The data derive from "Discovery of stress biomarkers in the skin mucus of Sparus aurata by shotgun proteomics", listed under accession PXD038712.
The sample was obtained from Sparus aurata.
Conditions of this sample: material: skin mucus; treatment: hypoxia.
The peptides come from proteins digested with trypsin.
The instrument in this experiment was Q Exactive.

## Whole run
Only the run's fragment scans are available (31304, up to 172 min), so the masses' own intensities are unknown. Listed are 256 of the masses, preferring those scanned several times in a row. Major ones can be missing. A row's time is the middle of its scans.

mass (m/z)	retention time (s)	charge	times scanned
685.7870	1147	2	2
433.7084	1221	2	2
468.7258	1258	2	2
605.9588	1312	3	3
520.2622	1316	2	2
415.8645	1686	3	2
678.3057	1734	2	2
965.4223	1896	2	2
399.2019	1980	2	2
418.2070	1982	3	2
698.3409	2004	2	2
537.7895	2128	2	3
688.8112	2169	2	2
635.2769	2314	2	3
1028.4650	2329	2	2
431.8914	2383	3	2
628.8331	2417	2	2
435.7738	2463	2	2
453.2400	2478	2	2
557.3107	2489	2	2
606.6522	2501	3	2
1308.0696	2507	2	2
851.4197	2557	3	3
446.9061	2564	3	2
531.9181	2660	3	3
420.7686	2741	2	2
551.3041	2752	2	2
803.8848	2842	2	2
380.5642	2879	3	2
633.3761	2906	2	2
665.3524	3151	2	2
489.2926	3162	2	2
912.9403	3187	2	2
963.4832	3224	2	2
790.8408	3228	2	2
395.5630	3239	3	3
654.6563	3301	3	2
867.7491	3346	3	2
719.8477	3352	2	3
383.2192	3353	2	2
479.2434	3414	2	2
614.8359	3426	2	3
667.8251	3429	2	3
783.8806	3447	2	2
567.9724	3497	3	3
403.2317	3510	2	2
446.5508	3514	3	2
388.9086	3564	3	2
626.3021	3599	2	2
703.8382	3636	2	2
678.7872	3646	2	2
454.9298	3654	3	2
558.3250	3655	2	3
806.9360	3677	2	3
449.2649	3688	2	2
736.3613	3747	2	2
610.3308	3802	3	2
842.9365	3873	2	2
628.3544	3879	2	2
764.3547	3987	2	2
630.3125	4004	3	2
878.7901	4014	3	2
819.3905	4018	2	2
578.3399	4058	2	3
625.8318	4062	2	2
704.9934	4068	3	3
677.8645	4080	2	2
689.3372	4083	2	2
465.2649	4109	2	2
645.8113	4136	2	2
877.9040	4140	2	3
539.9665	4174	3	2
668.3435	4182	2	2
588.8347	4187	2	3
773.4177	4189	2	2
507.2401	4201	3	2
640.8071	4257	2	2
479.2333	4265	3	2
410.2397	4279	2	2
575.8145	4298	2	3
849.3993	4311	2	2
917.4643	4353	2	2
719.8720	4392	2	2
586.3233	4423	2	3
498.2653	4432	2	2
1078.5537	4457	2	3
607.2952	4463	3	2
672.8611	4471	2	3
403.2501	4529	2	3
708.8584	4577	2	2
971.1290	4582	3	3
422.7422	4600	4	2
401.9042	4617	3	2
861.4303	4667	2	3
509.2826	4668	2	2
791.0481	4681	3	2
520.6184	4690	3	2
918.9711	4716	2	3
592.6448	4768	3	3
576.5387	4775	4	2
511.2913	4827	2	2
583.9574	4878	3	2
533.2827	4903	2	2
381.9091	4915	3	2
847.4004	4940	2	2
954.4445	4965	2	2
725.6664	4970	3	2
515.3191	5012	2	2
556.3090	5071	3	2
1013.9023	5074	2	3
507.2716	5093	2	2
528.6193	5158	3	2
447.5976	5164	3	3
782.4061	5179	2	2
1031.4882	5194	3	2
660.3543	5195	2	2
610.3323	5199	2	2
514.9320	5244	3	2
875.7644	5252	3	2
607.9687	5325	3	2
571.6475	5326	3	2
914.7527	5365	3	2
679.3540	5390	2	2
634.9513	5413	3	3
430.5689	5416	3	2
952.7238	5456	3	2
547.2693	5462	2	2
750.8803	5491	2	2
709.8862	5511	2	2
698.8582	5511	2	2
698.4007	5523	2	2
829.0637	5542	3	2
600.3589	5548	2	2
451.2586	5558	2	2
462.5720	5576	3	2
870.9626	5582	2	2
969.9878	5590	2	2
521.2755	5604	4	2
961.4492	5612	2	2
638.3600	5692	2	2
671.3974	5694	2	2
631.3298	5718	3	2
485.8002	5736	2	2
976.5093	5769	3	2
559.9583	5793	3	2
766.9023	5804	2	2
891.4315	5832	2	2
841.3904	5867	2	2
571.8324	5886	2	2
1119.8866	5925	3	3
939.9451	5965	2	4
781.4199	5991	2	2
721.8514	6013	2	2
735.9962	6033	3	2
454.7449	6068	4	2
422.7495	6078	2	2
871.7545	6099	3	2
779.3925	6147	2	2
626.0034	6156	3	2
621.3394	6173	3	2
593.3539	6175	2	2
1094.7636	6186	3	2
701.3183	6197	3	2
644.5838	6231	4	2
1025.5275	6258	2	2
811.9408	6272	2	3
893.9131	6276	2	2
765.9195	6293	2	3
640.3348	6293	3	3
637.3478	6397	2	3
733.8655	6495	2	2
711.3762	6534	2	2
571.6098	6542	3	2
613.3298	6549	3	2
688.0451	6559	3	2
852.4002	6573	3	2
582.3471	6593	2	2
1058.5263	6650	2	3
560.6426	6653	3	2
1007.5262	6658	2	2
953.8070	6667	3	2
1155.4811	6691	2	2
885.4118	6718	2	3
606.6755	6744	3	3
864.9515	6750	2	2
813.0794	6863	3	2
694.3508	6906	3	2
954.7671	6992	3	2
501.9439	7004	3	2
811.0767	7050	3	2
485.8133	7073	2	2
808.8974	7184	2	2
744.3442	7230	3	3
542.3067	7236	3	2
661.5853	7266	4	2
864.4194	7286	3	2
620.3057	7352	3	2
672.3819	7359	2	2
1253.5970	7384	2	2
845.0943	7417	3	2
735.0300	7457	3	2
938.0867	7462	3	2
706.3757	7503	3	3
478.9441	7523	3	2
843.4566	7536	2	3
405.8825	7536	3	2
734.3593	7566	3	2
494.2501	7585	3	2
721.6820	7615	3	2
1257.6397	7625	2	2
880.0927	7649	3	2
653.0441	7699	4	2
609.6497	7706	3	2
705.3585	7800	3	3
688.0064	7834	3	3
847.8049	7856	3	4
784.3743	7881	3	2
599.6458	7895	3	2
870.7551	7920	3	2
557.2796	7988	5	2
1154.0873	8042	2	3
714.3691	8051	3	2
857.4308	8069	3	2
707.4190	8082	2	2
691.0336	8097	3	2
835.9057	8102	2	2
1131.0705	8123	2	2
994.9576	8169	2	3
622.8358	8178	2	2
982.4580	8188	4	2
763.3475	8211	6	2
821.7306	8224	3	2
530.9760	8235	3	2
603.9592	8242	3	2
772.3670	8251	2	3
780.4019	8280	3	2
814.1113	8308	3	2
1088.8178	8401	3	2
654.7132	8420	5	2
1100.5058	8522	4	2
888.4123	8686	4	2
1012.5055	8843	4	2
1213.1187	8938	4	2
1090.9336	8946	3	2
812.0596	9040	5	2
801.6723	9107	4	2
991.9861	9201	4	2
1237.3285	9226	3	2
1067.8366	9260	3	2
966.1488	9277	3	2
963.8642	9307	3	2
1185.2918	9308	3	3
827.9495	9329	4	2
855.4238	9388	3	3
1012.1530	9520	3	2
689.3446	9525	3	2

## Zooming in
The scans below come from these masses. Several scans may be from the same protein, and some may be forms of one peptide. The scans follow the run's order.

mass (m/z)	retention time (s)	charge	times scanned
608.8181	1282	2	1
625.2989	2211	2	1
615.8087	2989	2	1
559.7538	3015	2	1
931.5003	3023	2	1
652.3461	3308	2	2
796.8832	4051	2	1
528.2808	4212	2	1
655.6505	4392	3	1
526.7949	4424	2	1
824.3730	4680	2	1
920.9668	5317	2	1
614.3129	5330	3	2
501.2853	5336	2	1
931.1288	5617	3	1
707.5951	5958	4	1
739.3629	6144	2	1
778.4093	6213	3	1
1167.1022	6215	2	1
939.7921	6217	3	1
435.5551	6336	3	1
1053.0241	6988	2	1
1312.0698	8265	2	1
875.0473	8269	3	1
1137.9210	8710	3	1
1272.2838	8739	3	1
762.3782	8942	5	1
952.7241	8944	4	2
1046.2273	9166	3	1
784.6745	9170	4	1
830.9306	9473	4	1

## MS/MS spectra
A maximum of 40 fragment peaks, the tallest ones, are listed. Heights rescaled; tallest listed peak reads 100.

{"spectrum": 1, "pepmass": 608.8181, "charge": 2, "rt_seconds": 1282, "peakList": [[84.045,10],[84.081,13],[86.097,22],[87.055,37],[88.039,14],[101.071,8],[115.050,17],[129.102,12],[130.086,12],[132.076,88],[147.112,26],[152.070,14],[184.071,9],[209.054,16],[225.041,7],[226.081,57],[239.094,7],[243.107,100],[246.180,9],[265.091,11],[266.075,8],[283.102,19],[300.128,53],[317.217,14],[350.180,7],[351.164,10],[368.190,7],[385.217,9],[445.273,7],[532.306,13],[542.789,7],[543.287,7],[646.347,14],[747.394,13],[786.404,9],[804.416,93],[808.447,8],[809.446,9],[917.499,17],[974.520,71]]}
Peptide call: NQGIGTNSQAVK
Probability correct: 99%
Other contenders: nothing close
Source protein: Calpain-2 catalytic subunit (CAPN2, A0A671TE09)
Identified fragments: imm Q-NH3 84.045; imm K-NH3 84.081; imm L/I 86.097; a1 87.055; imm Q 101.071; y1-H2O 129.102; y1-NH3 130.086; y1 147.112; b2-NH3 226.081; b2 243.107; y2 246.180; b3-NH3 283.102; b3 300.128; y3 317.217; y4 445.273; y5 532.306; y11-H2O++ 542.789; y11-H2O++ isotope 543.287; y6 646.347; y7 747.394; y8-H2O 786.404; y8 804.416; y9 917.499; y10 974.520

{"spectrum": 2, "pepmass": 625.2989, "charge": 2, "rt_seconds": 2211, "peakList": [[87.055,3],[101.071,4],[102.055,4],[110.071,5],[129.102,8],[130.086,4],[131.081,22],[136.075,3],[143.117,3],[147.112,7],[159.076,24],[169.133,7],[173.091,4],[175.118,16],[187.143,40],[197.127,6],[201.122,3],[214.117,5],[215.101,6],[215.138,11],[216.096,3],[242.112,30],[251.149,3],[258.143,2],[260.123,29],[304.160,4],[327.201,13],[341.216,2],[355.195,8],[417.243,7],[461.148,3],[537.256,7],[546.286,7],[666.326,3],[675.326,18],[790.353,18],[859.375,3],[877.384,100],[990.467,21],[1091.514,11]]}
Peptide call: SATISDEEIER
Probability correct: 99%
Other contenders: nothing close
Source protein: Charged multivesicular body protein 2Ba (CHMP2B, A0A671XD41)
Identified fragments: imm E 102.055; a2 131.081; b2 159.076; AT internal 173.091; y1 175.118; TI-CO internal 187.143; TI-H2O internal 197.127; IS internal 201.122; TI internal 215.138; b3-H2O 242.112; b3 260.123; y2 304.160; b4-H2O 355.195; y3 417.243; SDEE internal 461.148; y9-H2O++ 537.256; y4 546.286; y5 675.326; y6 790.353; y7-H2O 859.375; y7 877.384; y8 990.467; y9 1091.514

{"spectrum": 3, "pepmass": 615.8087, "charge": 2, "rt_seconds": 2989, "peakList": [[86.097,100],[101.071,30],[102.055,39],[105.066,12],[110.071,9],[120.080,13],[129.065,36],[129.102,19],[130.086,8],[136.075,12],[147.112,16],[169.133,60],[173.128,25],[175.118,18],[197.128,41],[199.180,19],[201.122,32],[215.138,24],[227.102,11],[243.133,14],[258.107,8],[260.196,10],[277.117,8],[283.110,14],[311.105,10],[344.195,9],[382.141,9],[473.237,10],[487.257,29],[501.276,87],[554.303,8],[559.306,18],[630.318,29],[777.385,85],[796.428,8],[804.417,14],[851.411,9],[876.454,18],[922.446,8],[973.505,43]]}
Peptide call: GAEPVFEPATGR
Probability correct: 99%
Other contenders: nothing close
Source protein: Aldehyde dehydrogenase 9 family, member A1a, tandem duplicate 1 (ALDH9A1, A0A671UY79)
Identified fragments: a2 101.071; imm E 102.055; imm F 120.080; b2 129.065; PV-CO internal 169.133; y1 175.118; PV internal 197.128; EP internal 227.102; b3 258.107; FE internal 277.117; PVF internal 344.195; EPVF internal 473.237; y9++ 487.257; y5 501.276; y6 630.318; y7 777.385; y8 876.454; y9 973.505
Likely also present: M(ox)YAYEPSDIK/2 at m/z 616.78, with y1 147.112; y2 260.196; b2 311.105; b3 382.141; y5 559.306; y7 851.411; y8 922.446

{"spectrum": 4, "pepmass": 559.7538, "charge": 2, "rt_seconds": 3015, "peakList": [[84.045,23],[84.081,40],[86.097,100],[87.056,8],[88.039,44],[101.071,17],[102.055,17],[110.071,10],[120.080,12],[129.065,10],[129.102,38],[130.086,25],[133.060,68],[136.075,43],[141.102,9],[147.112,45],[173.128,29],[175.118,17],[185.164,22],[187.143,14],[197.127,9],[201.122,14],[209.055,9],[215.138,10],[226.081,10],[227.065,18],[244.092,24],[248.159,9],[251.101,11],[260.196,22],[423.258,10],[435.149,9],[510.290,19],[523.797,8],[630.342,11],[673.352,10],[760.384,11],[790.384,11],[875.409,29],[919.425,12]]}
Peptide call: DQDSYSYLK
Probability correct: 99%
Other contenders: nothing close
Source protein: Transport and golgi organization 2 homolog (Drosophila) (TANGO2, A0A671YMG7)
Identified fragments: imm Q-NH3 84.045; imm K-NH3 84.081; imm L/I 86.097; a1 88.039; imm Q 101.071; y1-H2O 129.102; y1-NH3 130.086; imm Y 136.075; y1 147.112; b2-H2O 226.081; b2-NH3 227.065; b2 244.092; SY internal 251.101; y2 260.196; y3 423.258; y4 510.290; y5 673.352; y6 760.384; y7 875.409

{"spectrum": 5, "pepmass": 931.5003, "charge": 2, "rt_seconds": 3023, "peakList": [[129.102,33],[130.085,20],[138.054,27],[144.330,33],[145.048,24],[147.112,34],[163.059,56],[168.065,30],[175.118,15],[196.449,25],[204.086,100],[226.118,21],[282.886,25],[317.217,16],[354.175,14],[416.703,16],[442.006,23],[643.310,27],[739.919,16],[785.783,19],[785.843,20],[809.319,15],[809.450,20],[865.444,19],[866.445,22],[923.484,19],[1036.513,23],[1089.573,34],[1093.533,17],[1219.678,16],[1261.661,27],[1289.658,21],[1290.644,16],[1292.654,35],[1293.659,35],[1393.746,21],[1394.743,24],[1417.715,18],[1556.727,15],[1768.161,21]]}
Peptide call: (ac)-SAAGSARPGPAAGPVQQGLK
Probability correct: 90%
Other contenders: nothing close
Source protein: Importin 9 (IPO9, A0A671XL07)
Identified fragments: y1-H2O 129.102; y1-NH3 130.085; y1 147.112; GPA internal 226.118; y3 317.217; b7 643.310; y8-NH3 809.450; b12 1036.513; b13 1093.533; y13 1219.678; a15 1261.661; b15 1289.658; b16 1417.715

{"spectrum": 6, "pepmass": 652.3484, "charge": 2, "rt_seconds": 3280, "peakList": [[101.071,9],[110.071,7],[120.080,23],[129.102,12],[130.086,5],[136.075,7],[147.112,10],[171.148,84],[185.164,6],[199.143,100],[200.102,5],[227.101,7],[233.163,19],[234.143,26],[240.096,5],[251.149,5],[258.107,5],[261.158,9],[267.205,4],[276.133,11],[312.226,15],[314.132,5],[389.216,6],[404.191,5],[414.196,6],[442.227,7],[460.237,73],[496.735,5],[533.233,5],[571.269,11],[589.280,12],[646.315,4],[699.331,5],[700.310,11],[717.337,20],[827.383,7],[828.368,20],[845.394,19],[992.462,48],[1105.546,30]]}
Peptide call: VVIFQQEPESK
Probability correct: 99%
Other contenders: nothing close
Source protein: Serine/threonine-protein phosphatase 2A 55 kDa regulatory subunit B (A0A671XV86)
Identified fragments: imm Q 101.071; imm F 120.080; y1-H2O 129.102; y1-NH3 130.086; y1 147.112; a2 171.148; b2 199.143; EP internal 227.101; IF-CO internal 233.163; y2 234.143; QE-H2O internal 240.096; QE internal 258.107; IF internal 261.158; FQ internal 276.133; b3 312.226; PES internal 314.132; IFQ internal 389.216; FQQ internal 404.191; y7-H2O++ 414.196; y4-H2O 442.227; y4 460.237; y8++ 496.735; FQQE internal 533.233; y5-H2O 571.269; y5 589.280; y6-H2O 699.331; y6-NH3 700.310; y6 717.337; y7-H2O 827.383; y7-NH3 828.368; y7 845.394; y8 992.462; y9 1105.546

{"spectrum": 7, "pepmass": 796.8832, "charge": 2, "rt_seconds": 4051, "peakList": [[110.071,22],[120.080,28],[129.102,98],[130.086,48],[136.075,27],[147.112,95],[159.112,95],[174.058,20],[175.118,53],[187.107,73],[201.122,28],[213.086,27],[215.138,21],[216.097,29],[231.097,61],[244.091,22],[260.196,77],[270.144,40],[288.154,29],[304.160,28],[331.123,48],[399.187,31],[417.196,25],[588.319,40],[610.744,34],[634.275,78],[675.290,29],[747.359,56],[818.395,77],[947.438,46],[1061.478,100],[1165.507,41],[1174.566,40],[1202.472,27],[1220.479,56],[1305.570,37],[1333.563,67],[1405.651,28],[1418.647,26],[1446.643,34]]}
Peptide call: (ac)-MEDGREASTNSLLK
Probability correct: 90%
Other contenders: nothing close
Source protein: Conserved oligomeric Golgi complex subunit 5 (COG5, A0A671VF63)
Identified fragments: y1-H2O 129.102; y1-NH3 130.086; y1 147.112; b1 174.058; y2 260.196; y11++ 588.319; b11++ 610.744; b11-H2O 1202.472; b11 1220.479; a12 1305.570; b12 1333.563; a13 1418.647; b13 1446.643
Likely also present: SVTELNEALSNEER/2 at m/z 795.88, with y1 175.118; b2 187.107; b3 288.154; y2 304.160; b4 417.196; y5 634.275; y6 747.359; y7 818.395; y8 947.438; y9 1061.478; y10 1174.566

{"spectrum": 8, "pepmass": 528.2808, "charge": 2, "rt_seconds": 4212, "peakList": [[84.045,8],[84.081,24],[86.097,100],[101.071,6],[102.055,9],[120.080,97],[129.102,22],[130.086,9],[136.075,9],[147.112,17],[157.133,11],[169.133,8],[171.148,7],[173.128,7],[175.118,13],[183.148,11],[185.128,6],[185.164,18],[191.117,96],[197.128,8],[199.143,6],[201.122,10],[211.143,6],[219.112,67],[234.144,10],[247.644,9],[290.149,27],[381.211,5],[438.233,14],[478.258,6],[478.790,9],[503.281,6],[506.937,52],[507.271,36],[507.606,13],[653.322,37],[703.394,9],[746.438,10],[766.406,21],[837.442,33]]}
Peptide call: AFALSQGFSK
Probability correct: 99%
Other contenders: nothing close
Source protein: Prostaglandin D2 synthase a (ptgdsa, A0A671W9T9)
Identified fragments: imm Q-NH3 84.045; imm K-NH3 84.081; imm L/I 86.097; imm Q 101.071; imm F 120.080; y1-H2O 129.102; y1-NH3 130.086; y1 147.112; AL-CO internal 157.133; LS-CO internal 173.128; AL internal 185.128; a2 191.117; LS internal 201.122; b2 219.112; y2 234.144; b3 290.149; y3 381.211; y4 438.233; y6 653.322; y7 766.406; y8 837.442

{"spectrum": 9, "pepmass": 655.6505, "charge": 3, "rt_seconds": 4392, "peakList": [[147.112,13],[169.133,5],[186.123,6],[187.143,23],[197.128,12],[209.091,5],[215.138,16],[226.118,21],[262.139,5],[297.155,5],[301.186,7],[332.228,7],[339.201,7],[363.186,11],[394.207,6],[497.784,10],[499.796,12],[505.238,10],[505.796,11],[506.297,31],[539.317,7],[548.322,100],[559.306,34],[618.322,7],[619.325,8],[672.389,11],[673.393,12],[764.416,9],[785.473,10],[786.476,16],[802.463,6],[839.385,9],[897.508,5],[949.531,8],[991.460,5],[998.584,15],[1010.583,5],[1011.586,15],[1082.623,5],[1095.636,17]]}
Peptide call: EIENGHVFTVNDQFTSK
Probability correct: 60%
Other contenders: nothing close
Source protein: Cullin 3 (CUL3, A0A671WA75), if the peptide is right
Identified fragments: y1 147.112; a2 215.138; y5-NH3++ 297.155; b9-H2O++ 505.238; y7 839.385
Likely also present: EPAPQLLPVTDK/2 at m/z 654.37, with y2 262.139; y3 363.186; y5 559.306; y6 672.389; y7 785.473; y9 1010.583

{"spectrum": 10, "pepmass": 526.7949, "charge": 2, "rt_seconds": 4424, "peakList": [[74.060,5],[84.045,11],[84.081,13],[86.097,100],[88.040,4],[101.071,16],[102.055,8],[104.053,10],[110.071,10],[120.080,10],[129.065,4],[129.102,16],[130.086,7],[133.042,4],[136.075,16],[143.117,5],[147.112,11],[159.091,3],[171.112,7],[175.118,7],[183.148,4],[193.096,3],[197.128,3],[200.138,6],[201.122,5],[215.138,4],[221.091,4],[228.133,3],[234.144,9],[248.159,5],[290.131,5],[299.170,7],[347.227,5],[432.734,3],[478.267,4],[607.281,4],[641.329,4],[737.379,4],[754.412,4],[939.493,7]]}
Peptide call: IGQLYMISK
Probability correct: 99%
Other contenders: nothing close
Source protein: Phosphatidylinositol transfer protein cytoplasmic 1b (pitpnc1b, A0A671XKD9)
Identified fragments: imm Q-NH3 84.045; imm K-NH3 84.081; imm L/I 86.097; imm Q 101.071; imm M 104.053; y1-H2O 129.102; y1-NH3 130.086; imm Y 136.075; a2 143.117; y1 147.112; b2 171.112; IS internal 201.122; y2 234.144; b3 299.170; y3 347.227; y7-H2O++ 432.734; y4 478.267; y5 641.329; y6-NH3 737.379; y6 754.412; y8 939.493

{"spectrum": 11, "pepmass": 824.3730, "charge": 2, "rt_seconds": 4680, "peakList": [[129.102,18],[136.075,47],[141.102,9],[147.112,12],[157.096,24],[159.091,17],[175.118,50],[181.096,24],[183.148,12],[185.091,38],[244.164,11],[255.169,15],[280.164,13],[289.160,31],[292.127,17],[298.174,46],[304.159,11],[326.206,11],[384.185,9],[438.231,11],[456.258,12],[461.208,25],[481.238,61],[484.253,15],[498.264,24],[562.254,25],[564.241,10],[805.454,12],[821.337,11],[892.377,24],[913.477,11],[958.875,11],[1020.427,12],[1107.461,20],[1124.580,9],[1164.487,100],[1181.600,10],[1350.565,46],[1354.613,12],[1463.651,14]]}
Peptide call: SPLWGSQAQEMEER
Probability correct: 99%
Other contenders: nothing close
Source protein: Paralemmin 3 (palm3, A0A671U4L7)
Identified fragments: a2 157.096; imm W 159.091; y1 175.118; b2 185.091; b3-H2O 280.164; b3 298.174; y2 304.159; a4 456.258; b4 484.253; y4 564.241; y6 821.337; y7 892.377; y8 1020.427; y9 1107.461; y10 1164.487; y11 1350.565; y12 1463.651

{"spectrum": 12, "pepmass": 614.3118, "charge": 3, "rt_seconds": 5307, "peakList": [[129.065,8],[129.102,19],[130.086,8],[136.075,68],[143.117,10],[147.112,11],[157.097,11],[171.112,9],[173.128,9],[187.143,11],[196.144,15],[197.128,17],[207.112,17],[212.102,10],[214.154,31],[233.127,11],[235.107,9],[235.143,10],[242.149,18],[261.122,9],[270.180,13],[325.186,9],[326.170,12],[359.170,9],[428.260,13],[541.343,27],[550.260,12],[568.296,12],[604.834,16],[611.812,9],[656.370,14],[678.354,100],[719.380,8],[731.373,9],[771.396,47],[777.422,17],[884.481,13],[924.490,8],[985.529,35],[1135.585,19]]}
Peptide call: VGLAYDSPNFVPYRDK
Probability correct: 99%
Other contenders: nothing close
Source protein: Prostaglandin D2 synthase a (ptgdsa, A0A671W9T9)
Identified fragments: a2 129.102; y1-NH3 130.086; imm Y 136.075; GL-CO internal 143.117; y1 147.112; b2 157.097; GL internal 171.112; VP internal 197.128; AY-CO internal 207.112; PN internal 212.102; PY-CO internal 233.127; AY internal 235.107; GLA internal 242.149; PY internal 261.122; b3 270.180; PNF internal 359.170; y9++ 568.296; y10++ 611.812; y5 678.354; y6 777.422; y7 924.490; y9 1135.585

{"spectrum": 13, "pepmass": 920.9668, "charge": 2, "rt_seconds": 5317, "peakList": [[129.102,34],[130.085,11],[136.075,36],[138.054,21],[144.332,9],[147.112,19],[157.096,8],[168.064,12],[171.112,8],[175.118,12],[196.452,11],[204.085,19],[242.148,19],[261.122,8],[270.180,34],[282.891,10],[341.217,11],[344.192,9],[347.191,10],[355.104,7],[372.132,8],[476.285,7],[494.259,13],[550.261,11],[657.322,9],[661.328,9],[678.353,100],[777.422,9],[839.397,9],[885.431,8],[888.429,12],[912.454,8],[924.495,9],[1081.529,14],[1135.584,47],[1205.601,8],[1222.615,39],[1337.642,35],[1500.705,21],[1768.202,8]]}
The same neutral mass as scan 12, in a different charge state and at about the same time. Recurring here: scan 12's b2, b3, y1, y5, y6, y7 and y9.
Peptide call: VGLAYDSPNFVPYRDK
Probability correct: 99%
Other contenders: nothing close
Source protein: Prostaglandin D2 synthase a (ptgdsa, A0A671W9T9)
Identified fragments: a2 129.102; y1-NH3 130.085; imm Y 136.075; y1 147.112; b2 157.096; GL internal 171.112; GLA internal 242.148; PY internal 261.122; b3 270.180; b4 341.217; y5-NH3 661.328; y5 678.353; y6 777.422; b15-NH3++ 839.397; parent-NH3++ 912.454; y7 924.495; y9 1135.584; y10 1222.615; y11 1337.642; y12 1500.705

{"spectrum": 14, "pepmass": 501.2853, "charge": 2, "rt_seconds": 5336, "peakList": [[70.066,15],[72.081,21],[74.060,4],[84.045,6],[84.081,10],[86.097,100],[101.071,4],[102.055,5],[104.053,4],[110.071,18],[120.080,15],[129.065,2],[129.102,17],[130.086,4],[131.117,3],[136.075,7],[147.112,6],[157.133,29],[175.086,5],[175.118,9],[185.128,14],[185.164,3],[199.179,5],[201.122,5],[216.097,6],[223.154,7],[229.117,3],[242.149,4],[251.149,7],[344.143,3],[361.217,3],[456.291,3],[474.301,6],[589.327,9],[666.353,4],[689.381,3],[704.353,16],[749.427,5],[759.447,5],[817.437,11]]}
Peptide call: ALIDDIVSR
Probability correct: 99%
Other contenders: nothing close
Source protein: KH-type splicing regulatory protein (KHSRP, A0A671TKQ4)
Identified fragments: imm V 72.081; imm L/I 86.097; a2 157.133; y1 175.118; b2 185.128; ID-CO internal 201.122; ID internal 229.117; IDD internal 344.143; y3 361.217; y4-H2O 456.291; y4 474.301; y5 589.327; y6 704.353; y7 817.437

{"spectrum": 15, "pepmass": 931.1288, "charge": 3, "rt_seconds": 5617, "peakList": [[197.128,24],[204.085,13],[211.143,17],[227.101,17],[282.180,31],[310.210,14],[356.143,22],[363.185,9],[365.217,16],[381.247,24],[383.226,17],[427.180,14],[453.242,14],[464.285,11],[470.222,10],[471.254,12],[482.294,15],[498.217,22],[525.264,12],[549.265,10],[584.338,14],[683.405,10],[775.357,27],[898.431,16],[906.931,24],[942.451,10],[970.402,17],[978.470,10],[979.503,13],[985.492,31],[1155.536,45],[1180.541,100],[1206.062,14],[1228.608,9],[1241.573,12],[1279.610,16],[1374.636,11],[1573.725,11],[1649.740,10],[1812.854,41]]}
Peptide call: VPIATPEEAAPAATEDDKPLPEWSEK
Probability correct: 90%
Other contenders: nothing close
Source protein: Spartin (SPART, A0A671VAP1)
Identified fragments: b2 197.128; PI internal 211.143; PE internal 227.101; PIA internal 282.180; b3 310.210; PEE internal 356.143; y3 363.185; b4 381.247; PIAT internal 383.226; PEEA internal 427.180; b5-H2O 464.285; PAATE internal 470.222; b5 482.294; PEEAA internal 498.217; y4 549.265; y6 775.357; y16++ 906.931; y17++ 942.451; b10 979.503; y8 985.492; y21++ 1155.536; y22++ 1206.062; y10 1228.608; y23++ 1241.573; y13 1573.725; y16 1812.854

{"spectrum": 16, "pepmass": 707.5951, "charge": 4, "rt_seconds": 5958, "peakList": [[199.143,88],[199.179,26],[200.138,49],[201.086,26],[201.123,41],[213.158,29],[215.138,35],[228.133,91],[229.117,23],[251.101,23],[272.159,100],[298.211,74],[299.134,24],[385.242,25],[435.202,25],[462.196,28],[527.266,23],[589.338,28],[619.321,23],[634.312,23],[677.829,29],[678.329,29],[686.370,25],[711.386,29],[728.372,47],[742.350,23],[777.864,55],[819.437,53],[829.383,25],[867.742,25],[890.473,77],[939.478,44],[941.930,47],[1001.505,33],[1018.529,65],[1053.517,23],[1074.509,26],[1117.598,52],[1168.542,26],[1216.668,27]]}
Peptide call: TGLIPSNYVAEQAESVDNPMHEAAKR
Probability correct: 90%
Other contenders: nothing close
Source protein: Osteoclast-stimulating factor 1 (OSTF1, A0A671UW34)
Identified fragments: b3 272.159; PSN internal 299.134; b4 385.242; PSNY internal 462.196; y9++ 527.266; y11++ 634.312; y12++ 677.829; y12++ isotope 678.329; y6 711.386; y13++ 742.350; y14++ 777.864; y8 939.478; y17++ 941.930; y9 1053.517; y10 1168.542

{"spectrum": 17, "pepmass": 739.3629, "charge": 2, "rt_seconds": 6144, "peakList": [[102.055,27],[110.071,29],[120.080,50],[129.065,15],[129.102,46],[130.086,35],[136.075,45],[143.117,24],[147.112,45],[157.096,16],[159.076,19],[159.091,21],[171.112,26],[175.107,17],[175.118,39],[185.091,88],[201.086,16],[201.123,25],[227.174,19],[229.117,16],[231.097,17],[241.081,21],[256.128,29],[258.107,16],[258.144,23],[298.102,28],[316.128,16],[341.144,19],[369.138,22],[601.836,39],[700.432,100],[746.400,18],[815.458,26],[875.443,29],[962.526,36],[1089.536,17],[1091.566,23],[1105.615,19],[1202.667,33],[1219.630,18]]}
Peptide call: VASMDVELTVEER
Probability correct: 95%
Other contenders: nothing close
Source protein: 14-3-3 protein epsilon (LOC115593449, A0A671W001)
Identified fragments: imm E 102.055; a2 143.117; b2 171.112; y1 175.118; b3 258.144; y6 746.400; y7 875.443; y9 1089.536
Likely also present: EEGAEFDPITLTR/2 at m/z 739.36, with y6 700.432; y7 815.458; y8 962.526; y9 1091.566; y11 1219.630

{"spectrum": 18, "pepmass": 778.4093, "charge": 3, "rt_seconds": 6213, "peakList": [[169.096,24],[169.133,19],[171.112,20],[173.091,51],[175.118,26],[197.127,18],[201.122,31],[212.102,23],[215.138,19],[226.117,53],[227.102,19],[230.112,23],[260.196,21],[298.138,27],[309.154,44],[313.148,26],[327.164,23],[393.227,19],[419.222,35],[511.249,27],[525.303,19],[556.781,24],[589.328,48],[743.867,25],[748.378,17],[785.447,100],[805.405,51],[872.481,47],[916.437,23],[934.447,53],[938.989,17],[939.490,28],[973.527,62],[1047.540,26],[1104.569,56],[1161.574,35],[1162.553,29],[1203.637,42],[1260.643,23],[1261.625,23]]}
Peptide call: TASASSSLPQTVVMTSPVGLSQGK
Probability correct: 90%
Other contenders: nothing close
Source protein: Activating transcription factor 1 (atf1, A0A671Y1I8)
Identified fragments: b2 173.091; ASA-H2O internal 212.102; ASA internal 230.112; PQT-H2O internal 309.154; b4-H2O 313.148; PQT internal 327.164; y8++ 393.227; y4 419.222; PQTVV internal 525.303; y6 589.328; y8 785.447; y9 872.481; y10 973.527; y11 1104.569; y12 1203.637

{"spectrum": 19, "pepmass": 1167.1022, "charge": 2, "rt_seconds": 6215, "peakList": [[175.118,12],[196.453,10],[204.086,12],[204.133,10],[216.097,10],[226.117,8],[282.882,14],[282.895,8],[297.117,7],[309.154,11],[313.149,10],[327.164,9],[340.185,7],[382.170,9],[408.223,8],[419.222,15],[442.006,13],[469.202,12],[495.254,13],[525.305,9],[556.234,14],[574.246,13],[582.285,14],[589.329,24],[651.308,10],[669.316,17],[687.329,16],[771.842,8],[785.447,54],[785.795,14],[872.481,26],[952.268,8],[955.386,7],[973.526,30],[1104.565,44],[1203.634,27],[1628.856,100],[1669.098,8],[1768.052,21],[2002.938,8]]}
The same neutral mass as scan 18, in a different charge state and at about the same time. Shared peaks include that scan's y4, y6, y8, y9, y10, y11 and y12.
Peptide call: TASASSSLPQTVVMTSPVGLSQGK
Probability correct: 90%
Other contenders: nothing close
Source protein: Activating transcription factor 1 (atf1, A0A671Y1I8)
Identified fragments: y2 204.133; SQ internal 216.097; PQ internal 226.117; PQT-H2O internal 309.154; b4-H2O 313.149; PQT internal 327.164; y4 419.222; b7-H2O 574.246; y6 589.329; b8-H2O 687.329; y8 785.447; y9 872.481; y10 973.526; y11 1104.565; y12 1203.634; y16 1628.856

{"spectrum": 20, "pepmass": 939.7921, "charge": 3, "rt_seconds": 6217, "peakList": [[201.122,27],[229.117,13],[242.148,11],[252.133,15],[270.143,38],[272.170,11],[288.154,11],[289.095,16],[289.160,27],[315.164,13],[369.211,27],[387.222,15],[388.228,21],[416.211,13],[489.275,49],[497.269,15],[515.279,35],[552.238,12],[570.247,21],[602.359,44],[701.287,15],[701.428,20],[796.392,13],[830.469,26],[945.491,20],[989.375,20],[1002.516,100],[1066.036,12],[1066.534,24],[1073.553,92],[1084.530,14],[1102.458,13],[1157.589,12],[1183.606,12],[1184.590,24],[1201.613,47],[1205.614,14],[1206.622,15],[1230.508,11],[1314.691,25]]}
Peptide call: VTSVQPGSQAEMC(cam)QLQAGDEVLTVNR
Probability correct: 99%
Other contenders: nothing close
Source protein: Ubiquitin C-terminal hydrolase L3 (LMO7, A0A671UZP1)
Identified fragments: b2 201.122; EV internal 229.117; QL internal 242.148; b3-H2O 270.143; b3 288.154; C(cam)Q internal 289.095; y2 289.160; SVQ internal 315.164; b4-H2O 369.211; b4 387.222; y3 388.228; TSVQ internal 416.211; y4 489.275; b5-H2O 497.269; b5 515.279; PGSQAE internal 570.247; y5 602.359; y6 701.428; y7 830.469; y8 945.491; y9 1002.516; y10 1073.553; b11 1084.530; y11-H2O 1183.606; y11-NH3 1184.590; y11 1201.613; y12 1314.691

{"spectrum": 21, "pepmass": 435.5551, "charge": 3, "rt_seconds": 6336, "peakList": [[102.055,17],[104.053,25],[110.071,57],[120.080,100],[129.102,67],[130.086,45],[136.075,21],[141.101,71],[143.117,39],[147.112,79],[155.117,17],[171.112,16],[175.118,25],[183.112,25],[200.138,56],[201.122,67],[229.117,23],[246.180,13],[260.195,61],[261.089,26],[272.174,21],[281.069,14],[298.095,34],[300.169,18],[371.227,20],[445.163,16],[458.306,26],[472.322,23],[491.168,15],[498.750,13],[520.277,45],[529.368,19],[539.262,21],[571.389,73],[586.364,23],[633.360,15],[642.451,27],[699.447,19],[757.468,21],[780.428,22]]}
Peptide call: NIC(cam)HFIMEIK
Probability correct: 99%
Other contenders: nothing close
Source protein: Eukaryotic translation initiation factor 1 (EIF1, A0A671XJM8)
Identified fragments: imm E 102.055; imm M 104.053; imm H 110.071; imm F 120.080; y1-H2O 129.102; y1-NH3 130.086; y1 147.112; a2 200.138; y2 260.195; ME internal 261.089; C(cam)H internal 298.095; y3-H2O 371.227; C(cam)HF internal 445.163; y4 520.277; y8++ 539.262; y5 633.360; y6 780.428

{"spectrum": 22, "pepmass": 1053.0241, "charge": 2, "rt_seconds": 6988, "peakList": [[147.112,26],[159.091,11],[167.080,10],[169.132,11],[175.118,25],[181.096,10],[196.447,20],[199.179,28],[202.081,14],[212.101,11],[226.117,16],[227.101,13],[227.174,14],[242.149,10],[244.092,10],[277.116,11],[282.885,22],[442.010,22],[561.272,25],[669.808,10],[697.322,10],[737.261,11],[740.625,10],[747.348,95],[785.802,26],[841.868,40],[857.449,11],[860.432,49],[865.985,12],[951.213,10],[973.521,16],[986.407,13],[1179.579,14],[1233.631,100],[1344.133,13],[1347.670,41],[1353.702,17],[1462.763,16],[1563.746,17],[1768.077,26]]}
Peptide call: LLNSNSENPYLIWNNGTR
Probability correct: 99%
Other contenders: nothing close
Source protein: DnaJ heat shock protein family (Hsp40) member C13 (DNAJC13, A0A671XL00)
Identified fragments: imm W 159.091; y1 175.118; a2 199.179; NS internal 202.081; NP internal 212.101; b2 227.174; EN internal 244.092; y5 561.272; y6 747.348; y7 860.432; y8 973.521; y10 1233.631; y11 1347.670; y13 1563.746

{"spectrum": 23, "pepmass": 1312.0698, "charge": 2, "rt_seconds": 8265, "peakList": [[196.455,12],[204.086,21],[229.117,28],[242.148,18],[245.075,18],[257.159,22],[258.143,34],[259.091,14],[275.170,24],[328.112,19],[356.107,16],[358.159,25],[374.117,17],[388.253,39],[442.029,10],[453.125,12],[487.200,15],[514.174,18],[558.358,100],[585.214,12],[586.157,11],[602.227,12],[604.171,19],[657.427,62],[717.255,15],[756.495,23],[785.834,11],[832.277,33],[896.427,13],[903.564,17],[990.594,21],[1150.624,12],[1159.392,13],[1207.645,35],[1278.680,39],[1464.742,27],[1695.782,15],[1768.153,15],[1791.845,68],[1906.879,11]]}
Peptide call: LDEEDDDPDDGEAGC(cam)SFVVGLIQK
Probability correct: 99%
Other contenders: nothing close
Source protein: Calpain-2 catalytic subunit (CAPN2, A0A671TE09)
Identified fragments: b2 229.117; IQ internal 242.148; DE internal 245.075; y2-H2O 257.159; y2-NH3 258.143; EE internal 259.091; y2 275.170; DDP internal 328.112; DEE-H2O internal 356.107; b3 358.159; DEE internal 374.117; y3 388.253; b4 487.200; PDDGE internal 514.174; y5 558.358; PDDGEA internal 585.214; b5 602.227; y6 657.427; b6 717.255; y7 756.495; b7 832.277; y17++ 896.427; y8 903.564; y9 990.594; y10 1150.624; b10 1159.392; y11 1207.645; y12 1278.680; y14 1464.742; y17 1791.845; y18 1906.879

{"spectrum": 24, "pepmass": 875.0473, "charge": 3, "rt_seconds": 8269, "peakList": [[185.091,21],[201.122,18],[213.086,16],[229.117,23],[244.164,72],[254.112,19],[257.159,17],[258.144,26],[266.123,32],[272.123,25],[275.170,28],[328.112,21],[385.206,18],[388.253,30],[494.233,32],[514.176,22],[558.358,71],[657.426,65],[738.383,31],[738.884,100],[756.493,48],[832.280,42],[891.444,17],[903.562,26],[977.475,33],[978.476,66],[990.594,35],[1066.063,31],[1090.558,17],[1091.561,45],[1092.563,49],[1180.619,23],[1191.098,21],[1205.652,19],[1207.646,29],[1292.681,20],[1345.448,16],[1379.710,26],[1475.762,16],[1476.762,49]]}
Same neutral mass as scan 23, at another charge and at about the same time. Shared peaks include scan 23's y2, y3, y5, y6, y7, y8, y9 and y11.
Peptide call: LDEEDDDPDDGEAGC(cam)SFVVGLIQK
Probability correct: 90%
Other contenders: nothing close
Source protein: Calpain-2 catalytic subunit (CAPN2, A0A671TE09)
Identified fragments: a2 201.122; b2 229.117; y2-H2O 257.159; y2-NH3 258.144; y2 275.170; DDP internal 328.112; y3 388.253; PDDGE internal 514.176; y5 558.358; y6 657.426; y7 756.493; b7 832.280; y8 903.562; y9 990.594; y11 1207.646; b12 1345.448

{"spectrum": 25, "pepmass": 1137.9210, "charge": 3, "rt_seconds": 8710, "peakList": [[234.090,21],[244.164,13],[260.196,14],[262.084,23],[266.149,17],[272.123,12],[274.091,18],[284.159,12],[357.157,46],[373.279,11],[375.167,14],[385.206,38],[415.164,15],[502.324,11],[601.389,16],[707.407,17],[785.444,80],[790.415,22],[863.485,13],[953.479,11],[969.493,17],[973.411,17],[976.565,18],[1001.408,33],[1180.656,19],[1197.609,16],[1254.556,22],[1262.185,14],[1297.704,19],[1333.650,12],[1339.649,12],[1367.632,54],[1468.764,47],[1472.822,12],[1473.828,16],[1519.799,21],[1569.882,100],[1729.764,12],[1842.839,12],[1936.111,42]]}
Peptide call: ITC(cam)TPDMAYGATGHPGVIPPNATLIFDVELLK
Probability correct: 90%
Other contenders: nothing close
Source protein: peptidylprolyl isomerase (FKBP1B, A0A671UJ52)
Identified fragments: TC(cam)-CO internal 234.090; y2 260.196; TC(cam) internal 262.084; b3-H2O 357.157; y3 373.279; b3 375.167; PDMA internal 415.164; y4 502.324; y5 601.389; y14++ 785.444; y7 863.485; y8 976.565; b26-H2O++ 1339.649; y28++ 1468.764; y13 1472.822; y13 isotope 1473.828; y14 1569.882; b17 1729.764; b18 1842.839; y18 1936.111

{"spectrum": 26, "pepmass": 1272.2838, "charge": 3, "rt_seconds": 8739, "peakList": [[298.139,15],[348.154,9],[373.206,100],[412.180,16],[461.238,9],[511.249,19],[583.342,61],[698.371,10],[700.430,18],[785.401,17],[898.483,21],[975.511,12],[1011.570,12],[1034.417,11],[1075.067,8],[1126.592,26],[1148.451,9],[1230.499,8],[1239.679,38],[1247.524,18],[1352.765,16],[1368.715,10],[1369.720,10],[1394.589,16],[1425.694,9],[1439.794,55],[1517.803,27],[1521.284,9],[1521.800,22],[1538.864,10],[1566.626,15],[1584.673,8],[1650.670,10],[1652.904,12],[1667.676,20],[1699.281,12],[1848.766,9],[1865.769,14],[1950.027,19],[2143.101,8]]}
Peptide call: FENNKGDNDNVFGDTPTPAENVSILDILSDPIPEK
Probability correct: 99%
Other contenders: nothing close
Source protein: Phosphatidylinositol transfer protein cytoplasmic 1b (pitpnc1b, A0A671XKD9)
Identified fragments: PAE internal 298.139; y3 373.206; PAEN internal 412.180; PAENV internal 511.249; y5 583.342; y6 698.371; y7 785.401; y8 898.483; y18++ 975.511; y9 1011.570; b9 1034.417; y10 1126.592; b10 1148.451; b11-NH3 1230.499; y11 1239.679; b11 1247.524; y12 1352.765; b12 1394.589; y13 1439.794; y14 1538.864; b14 1566.626; b15-NH3 1650.670; y15 1652.904; b15 1667.676; b17-NH3 1848.766; b17 1865.769; y18 1950.027

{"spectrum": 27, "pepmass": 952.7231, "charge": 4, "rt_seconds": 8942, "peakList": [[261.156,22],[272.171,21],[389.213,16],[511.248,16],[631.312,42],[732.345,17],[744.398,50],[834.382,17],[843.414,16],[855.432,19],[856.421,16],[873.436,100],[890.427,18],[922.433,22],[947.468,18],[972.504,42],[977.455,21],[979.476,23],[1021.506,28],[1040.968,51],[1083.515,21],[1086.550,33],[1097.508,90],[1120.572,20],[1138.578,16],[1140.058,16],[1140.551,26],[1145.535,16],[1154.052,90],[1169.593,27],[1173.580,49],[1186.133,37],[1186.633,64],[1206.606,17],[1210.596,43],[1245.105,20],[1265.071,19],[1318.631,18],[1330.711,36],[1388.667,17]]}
Peptide call: AGNTALYWGC(cam)HGGHRDVVELLLSQSNVELNQQNK
Probability correct: 90%
Other contenders: nothing close
Source protein: Osteoclast-stimulating factor 1 (OSTF1, A0A671UW34)
Identified fragments: y2 261.156; y3 389.213; b6-NH3 511.248; y5 631.312; y6 744.398; y7-H2O 855.432; y7-NH3 856.421; y7 873.436; y8 972.504; b19++ 1040.968; y9 1086.550; b20++ 1097.508; b31+++ 1140.551; b21-NH3++ 1145.535; b21++ 1154.052; y10 1173.580; b22++ 1210.596; b23-H2O++ 1245.105; y12 1388.667

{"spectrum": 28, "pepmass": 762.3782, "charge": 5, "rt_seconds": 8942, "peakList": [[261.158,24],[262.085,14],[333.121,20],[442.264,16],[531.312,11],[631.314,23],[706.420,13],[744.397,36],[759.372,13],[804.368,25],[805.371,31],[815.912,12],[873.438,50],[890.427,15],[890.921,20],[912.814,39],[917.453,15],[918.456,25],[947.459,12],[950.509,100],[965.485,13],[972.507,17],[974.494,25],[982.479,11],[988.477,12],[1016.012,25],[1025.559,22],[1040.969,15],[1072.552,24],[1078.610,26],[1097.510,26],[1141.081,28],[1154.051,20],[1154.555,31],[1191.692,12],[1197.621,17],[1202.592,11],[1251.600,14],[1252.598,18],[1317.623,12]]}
Same neutral mass as scan 27, at another charge and at about the same time. Shared peaks include scan 27's b19++, b20++, b21++, y2, y5, y6, y7 and y8.
Peptide call: AGNTALYWGC(cam)HGGHRDVVELLLSQSNVELNQQNK
Probability correct: 60%
Other contenders: nothing close
Source protein: Osteoclast-stimulating factor 1 (OSTF1, A0A671UW34), if the peptide is right
Identified fragments: y2 261.158; LLSQ internal 442.264; y5 631.314; y6 744.397; y7 873.438; y8 972.507; b19++ 1040.969; b20++ 1097.510; b21++ 1154.051; b21++ isotope 1154.555

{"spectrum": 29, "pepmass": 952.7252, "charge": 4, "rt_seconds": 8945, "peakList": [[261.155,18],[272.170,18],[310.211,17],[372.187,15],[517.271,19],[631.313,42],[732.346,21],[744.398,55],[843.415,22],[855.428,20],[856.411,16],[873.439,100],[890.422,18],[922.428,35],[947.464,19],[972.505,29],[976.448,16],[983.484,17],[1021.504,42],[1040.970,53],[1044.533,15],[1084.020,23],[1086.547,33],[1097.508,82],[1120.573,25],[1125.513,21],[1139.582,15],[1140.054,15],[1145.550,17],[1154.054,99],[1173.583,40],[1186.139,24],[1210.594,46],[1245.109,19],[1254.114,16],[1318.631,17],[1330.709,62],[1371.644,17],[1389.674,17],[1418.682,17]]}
Same precursor as scan 27 and at about the same time. The peaks in common include that scan's b22++, y2, y5, y6, y7, y8, y9 and y10.
Peptide call: AGNTALYWGC(cam)HGGHRDVVELLLSQSNVELNQQNK
Probability correct: 90%
Other contenders: nothing close
Source protein: Osteoclast-stimulating factor 1 (OSTF1, A0A671UW34)
Identified fragments: y2 261.155; y3-NH3 372.187; y4 517.271; y5 631.313; y6 744.398; y7-H2O 855.428; y7-NH3 856.411; y7 873.439; y8 972.505; b18++ 976.448; b19++ 1040.970; y9 1086.547; b20++ 1097.508; b21-NH3++ 1145.550; b21++ 1154.054; y10 1173.583; b22++ 1210.594; b23-H2O++ 1245.109; b23++ 1254.114; y12-NH3 1371.644; b26++ 1418.682

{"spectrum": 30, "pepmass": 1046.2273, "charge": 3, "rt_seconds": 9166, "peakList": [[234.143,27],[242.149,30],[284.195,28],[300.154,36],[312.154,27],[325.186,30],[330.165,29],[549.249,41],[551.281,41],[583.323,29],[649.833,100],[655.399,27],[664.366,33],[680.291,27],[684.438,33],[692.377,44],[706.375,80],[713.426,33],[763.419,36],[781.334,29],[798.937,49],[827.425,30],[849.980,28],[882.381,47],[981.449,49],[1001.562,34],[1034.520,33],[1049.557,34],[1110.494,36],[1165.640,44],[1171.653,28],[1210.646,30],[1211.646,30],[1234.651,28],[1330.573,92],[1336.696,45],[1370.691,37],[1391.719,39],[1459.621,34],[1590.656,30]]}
Peptide call: ILHTAWHPLDNIIAVATTNNLYIFQEK via the M+1 peak
Probability correct: 60%
Other contenders: nothing close
Source protein: Serine/threonine-protein phosphatase 2A 55 kDa regulatory subunit B (A0A671XV86), if the peptide is right
Identified fragments: AVA internal 242.149; IAV internal 284.195; y4 551.281; b11++ 649.833; y5 664.366; b12++ 706.375; y6 827.425; y11 1370.691

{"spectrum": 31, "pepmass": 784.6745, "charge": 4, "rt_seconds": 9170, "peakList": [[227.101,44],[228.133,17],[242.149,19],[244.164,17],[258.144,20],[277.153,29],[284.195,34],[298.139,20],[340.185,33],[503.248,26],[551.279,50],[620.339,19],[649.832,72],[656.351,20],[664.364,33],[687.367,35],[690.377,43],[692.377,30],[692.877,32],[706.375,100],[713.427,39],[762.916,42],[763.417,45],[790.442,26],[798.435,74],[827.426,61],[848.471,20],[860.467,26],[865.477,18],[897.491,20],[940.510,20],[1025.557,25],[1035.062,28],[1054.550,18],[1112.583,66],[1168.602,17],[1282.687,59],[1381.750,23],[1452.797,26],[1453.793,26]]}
Peptide call: ILHTAWHPLDNIIAVATTNNLYIFQEK
Probability correct: 90%
Other contenders: nothing close
Source protein: Serine/threonine-protein phosphatase 2A 55 kDa regulatory subunit B (A0A671XV86)
Identified fragments: AVA internal 242.149; y2-H2O 258.144; IAV internal 284.195; y4 551.279; b11++ 649.832; y5 664.364; b12++ 706.375; b13++ 762.916; b13++ isotope 763.417; b14++ 798.435; y6 827.426; y7 940.510; y8 1054.550; y9 1168.602

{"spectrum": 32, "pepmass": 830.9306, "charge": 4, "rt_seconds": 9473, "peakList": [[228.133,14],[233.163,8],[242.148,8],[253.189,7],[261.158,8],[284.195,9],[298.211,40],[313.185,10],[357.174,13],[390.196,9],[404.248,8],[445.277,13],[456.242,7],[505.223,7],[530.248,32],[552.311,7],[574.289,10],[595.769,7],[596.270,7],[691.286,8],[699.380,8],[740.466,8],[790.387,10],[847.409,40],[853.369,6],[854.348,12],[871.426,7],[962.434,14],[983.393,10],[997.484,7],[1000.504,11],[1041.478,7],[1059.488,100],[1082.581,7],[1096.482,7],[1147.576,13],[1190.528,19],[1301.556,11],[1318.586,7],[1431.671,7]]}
Peptide call: ALIFPVVQQFTEAFVQALQMPDGPSSDSGLK
Probability correct: 90%
Other contenders: nothing close
Source protein: Importin 9 (IPO9, A0A671XL07)
Identified fragments: VQ internal 228.133; IF-CO internal 233.163; LQ internal 242.148; IF internal 261.158; b3 298.211; QAL internal 313.185; y4 404.248; b4 445.277; y11++ 530.248; PVVQQ internal 552.311; y12++ 595.769; y12++ isotope 596.270; PVVQQF internal 699.380; b7 740.466; y8 790.387; y9 847.409; y10 962.434; y11-H2O 1041.478; y11 1059.488; y12 1190.528; y13-NH3 1301.556; y13 1318.586; y14 1431.671

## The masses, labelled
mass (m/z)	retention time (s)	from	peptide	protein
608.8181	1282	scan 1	NQGIGTNSQAVK	CAPN2
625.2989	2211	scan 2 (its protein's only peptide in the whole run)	SATISDEEIER	CHMP2B (rests on one peptide)
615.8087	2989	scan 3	GAEPVFEPATGR	ALDH9A1
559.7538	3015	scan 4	DQDSYSYLK	TANGO2
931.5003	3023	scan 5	(ac)-SAAGSARPGPAAGPVQQGLK	IPO9
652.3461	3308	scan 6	VVIFQQEPESK	Serine/threonine-protein phosphatase 2A 55 kDa regulatory subunit B (A0A671XV86)
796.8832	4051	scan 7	(ac)-MEDGREASTNSLLK	COG5
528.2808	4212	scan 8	AFALSQGFSK	ptgdsa
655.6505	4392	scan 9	EIENGHVFTVNDQFTSK (uncertain)	CUL3, if the peptide is right
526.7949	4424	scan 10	IGQLYMISK	pitpnc1b
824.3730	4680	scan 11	SPLWGSQAQEMEER	palm3
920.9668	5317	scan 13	VGLAYDSPNFVPYRDK	ptgdsa
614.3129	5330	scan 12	VGLAYDSPNFVPYRDK	ptgdsa
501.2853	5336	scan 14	ALIDDIVSR	KHSRP
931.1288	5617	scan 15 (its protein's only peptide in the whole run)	VPIATPEEAAPAATEDDKPLPEWSEK	SPART (rests on one peptide)
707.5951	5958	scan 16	TGLIPSNYVAEQAESVDNPMHEAAKR	OSTF1
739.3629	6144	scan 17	VASMDVELTVEER	14-3-3 protein epsilon (A0A671W001)
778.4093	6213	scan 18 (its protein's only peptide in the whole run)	TASASSSLPQTVVMTSPVGLSQGK	atf1 (rests on one peptide)
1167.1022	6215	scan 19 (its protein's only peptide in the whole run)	TASASSSLPQTVVMTSPVGLSQGK	atf1 (rests on one peptide)
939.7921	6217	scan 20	VTSVQPGSQAEMC(cam)QLQAGDEVLTVNR	LMO7
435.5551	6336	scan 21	NIC(cam)HFIMEIK	EIF1
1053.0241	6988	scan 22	LLNSNSENPYLIWNNGTR	DNAJC13
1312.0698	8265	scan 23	LDEEDDDPDDGEAGC(cam)SFVVGLIQK	CAPN2
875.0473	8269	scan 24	LDEEDDDPDDGEAGC(cam)SFVVGLIQK	CAPN2
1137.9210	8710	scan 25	ITC(cam)TPDMAYGATGHPGVIPPNATLIFDVELLK	FKBP1B
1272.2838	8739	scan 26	FENNKGDNDNVFGDTPTPAENVSILDILSDPIPEK	pitpnc1b
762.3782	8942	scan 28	AGNTALYWGC(cam)HGGHRDVVELLLSQSNVELNQQNK (uncertain)	OSTF1, if the peptide is right
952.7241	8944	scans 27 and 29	AGNTALYWGC(cam)HGGHRDVVELLLSQSNVELNQQNK	OSTF1
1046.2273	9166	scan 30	ILHTAWHPLDNIIAVATTNNLYIFQEK via the M+1 peak (uncertain)	Serine/threonine-protein phosphatase 2A 55 kDa regulatory subunit B (A0A671XV86), if the peptide is right
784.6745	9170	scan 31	ILHTAWHPLDNIIAVATTNNLYIFQEK	Serine/threonine-protein phosphatase 2A 55 kDa regulatory subunit B (A0A671XV86)
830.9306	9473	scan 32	ALIFPVVQQFTEAFVQALQMPDGPSSDSGLK	IPO9

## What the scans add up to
- Scans 1, 23 and 24: 2 peptides of Calpain-2 catalytic subunit (CAPN2, A0A671TE09). These scans cover residues 15-26 and 392-415 of its 691 residues.
- Scans 5 and 32: 2 peptides of Importin 9 (IPO9, A0A671XL07). These scans cover residues 20-39 and 252-282 of its 1052 residues.
- Scans 6 and 31: 2 peptides of Serine/threonine-protein phosphatase 2A 55 kDa regulatory subunit B (A0A671XV86). These scans cover residues 53-63 and 412-438 of its 440 residues. Scan 30 may belong here too.
- Scans 8, 12 and 13: 2 peptides of Prostaglandin D2 synthase a (ptgdsa, A0A671W9T9). These scans cover residues 39-54 and 156-165 of its 194 residues.
- Scans 10 and 26: 2 peptides of Phosphatidylinositol transfer protein cytoplasmic 1b (pitpnc1b, A0A671XKD9). These scans cover residues 19-27 and 113-147 of its 307 residues.
- Scans 16, 27 and 29: 2 peptides of Osteoclast-stimulating factor 1 (OSTF1, A0A671UW34). These scans cover residues 58-83 and 105-138 of its 214 residues. Scan 28 may belong here too.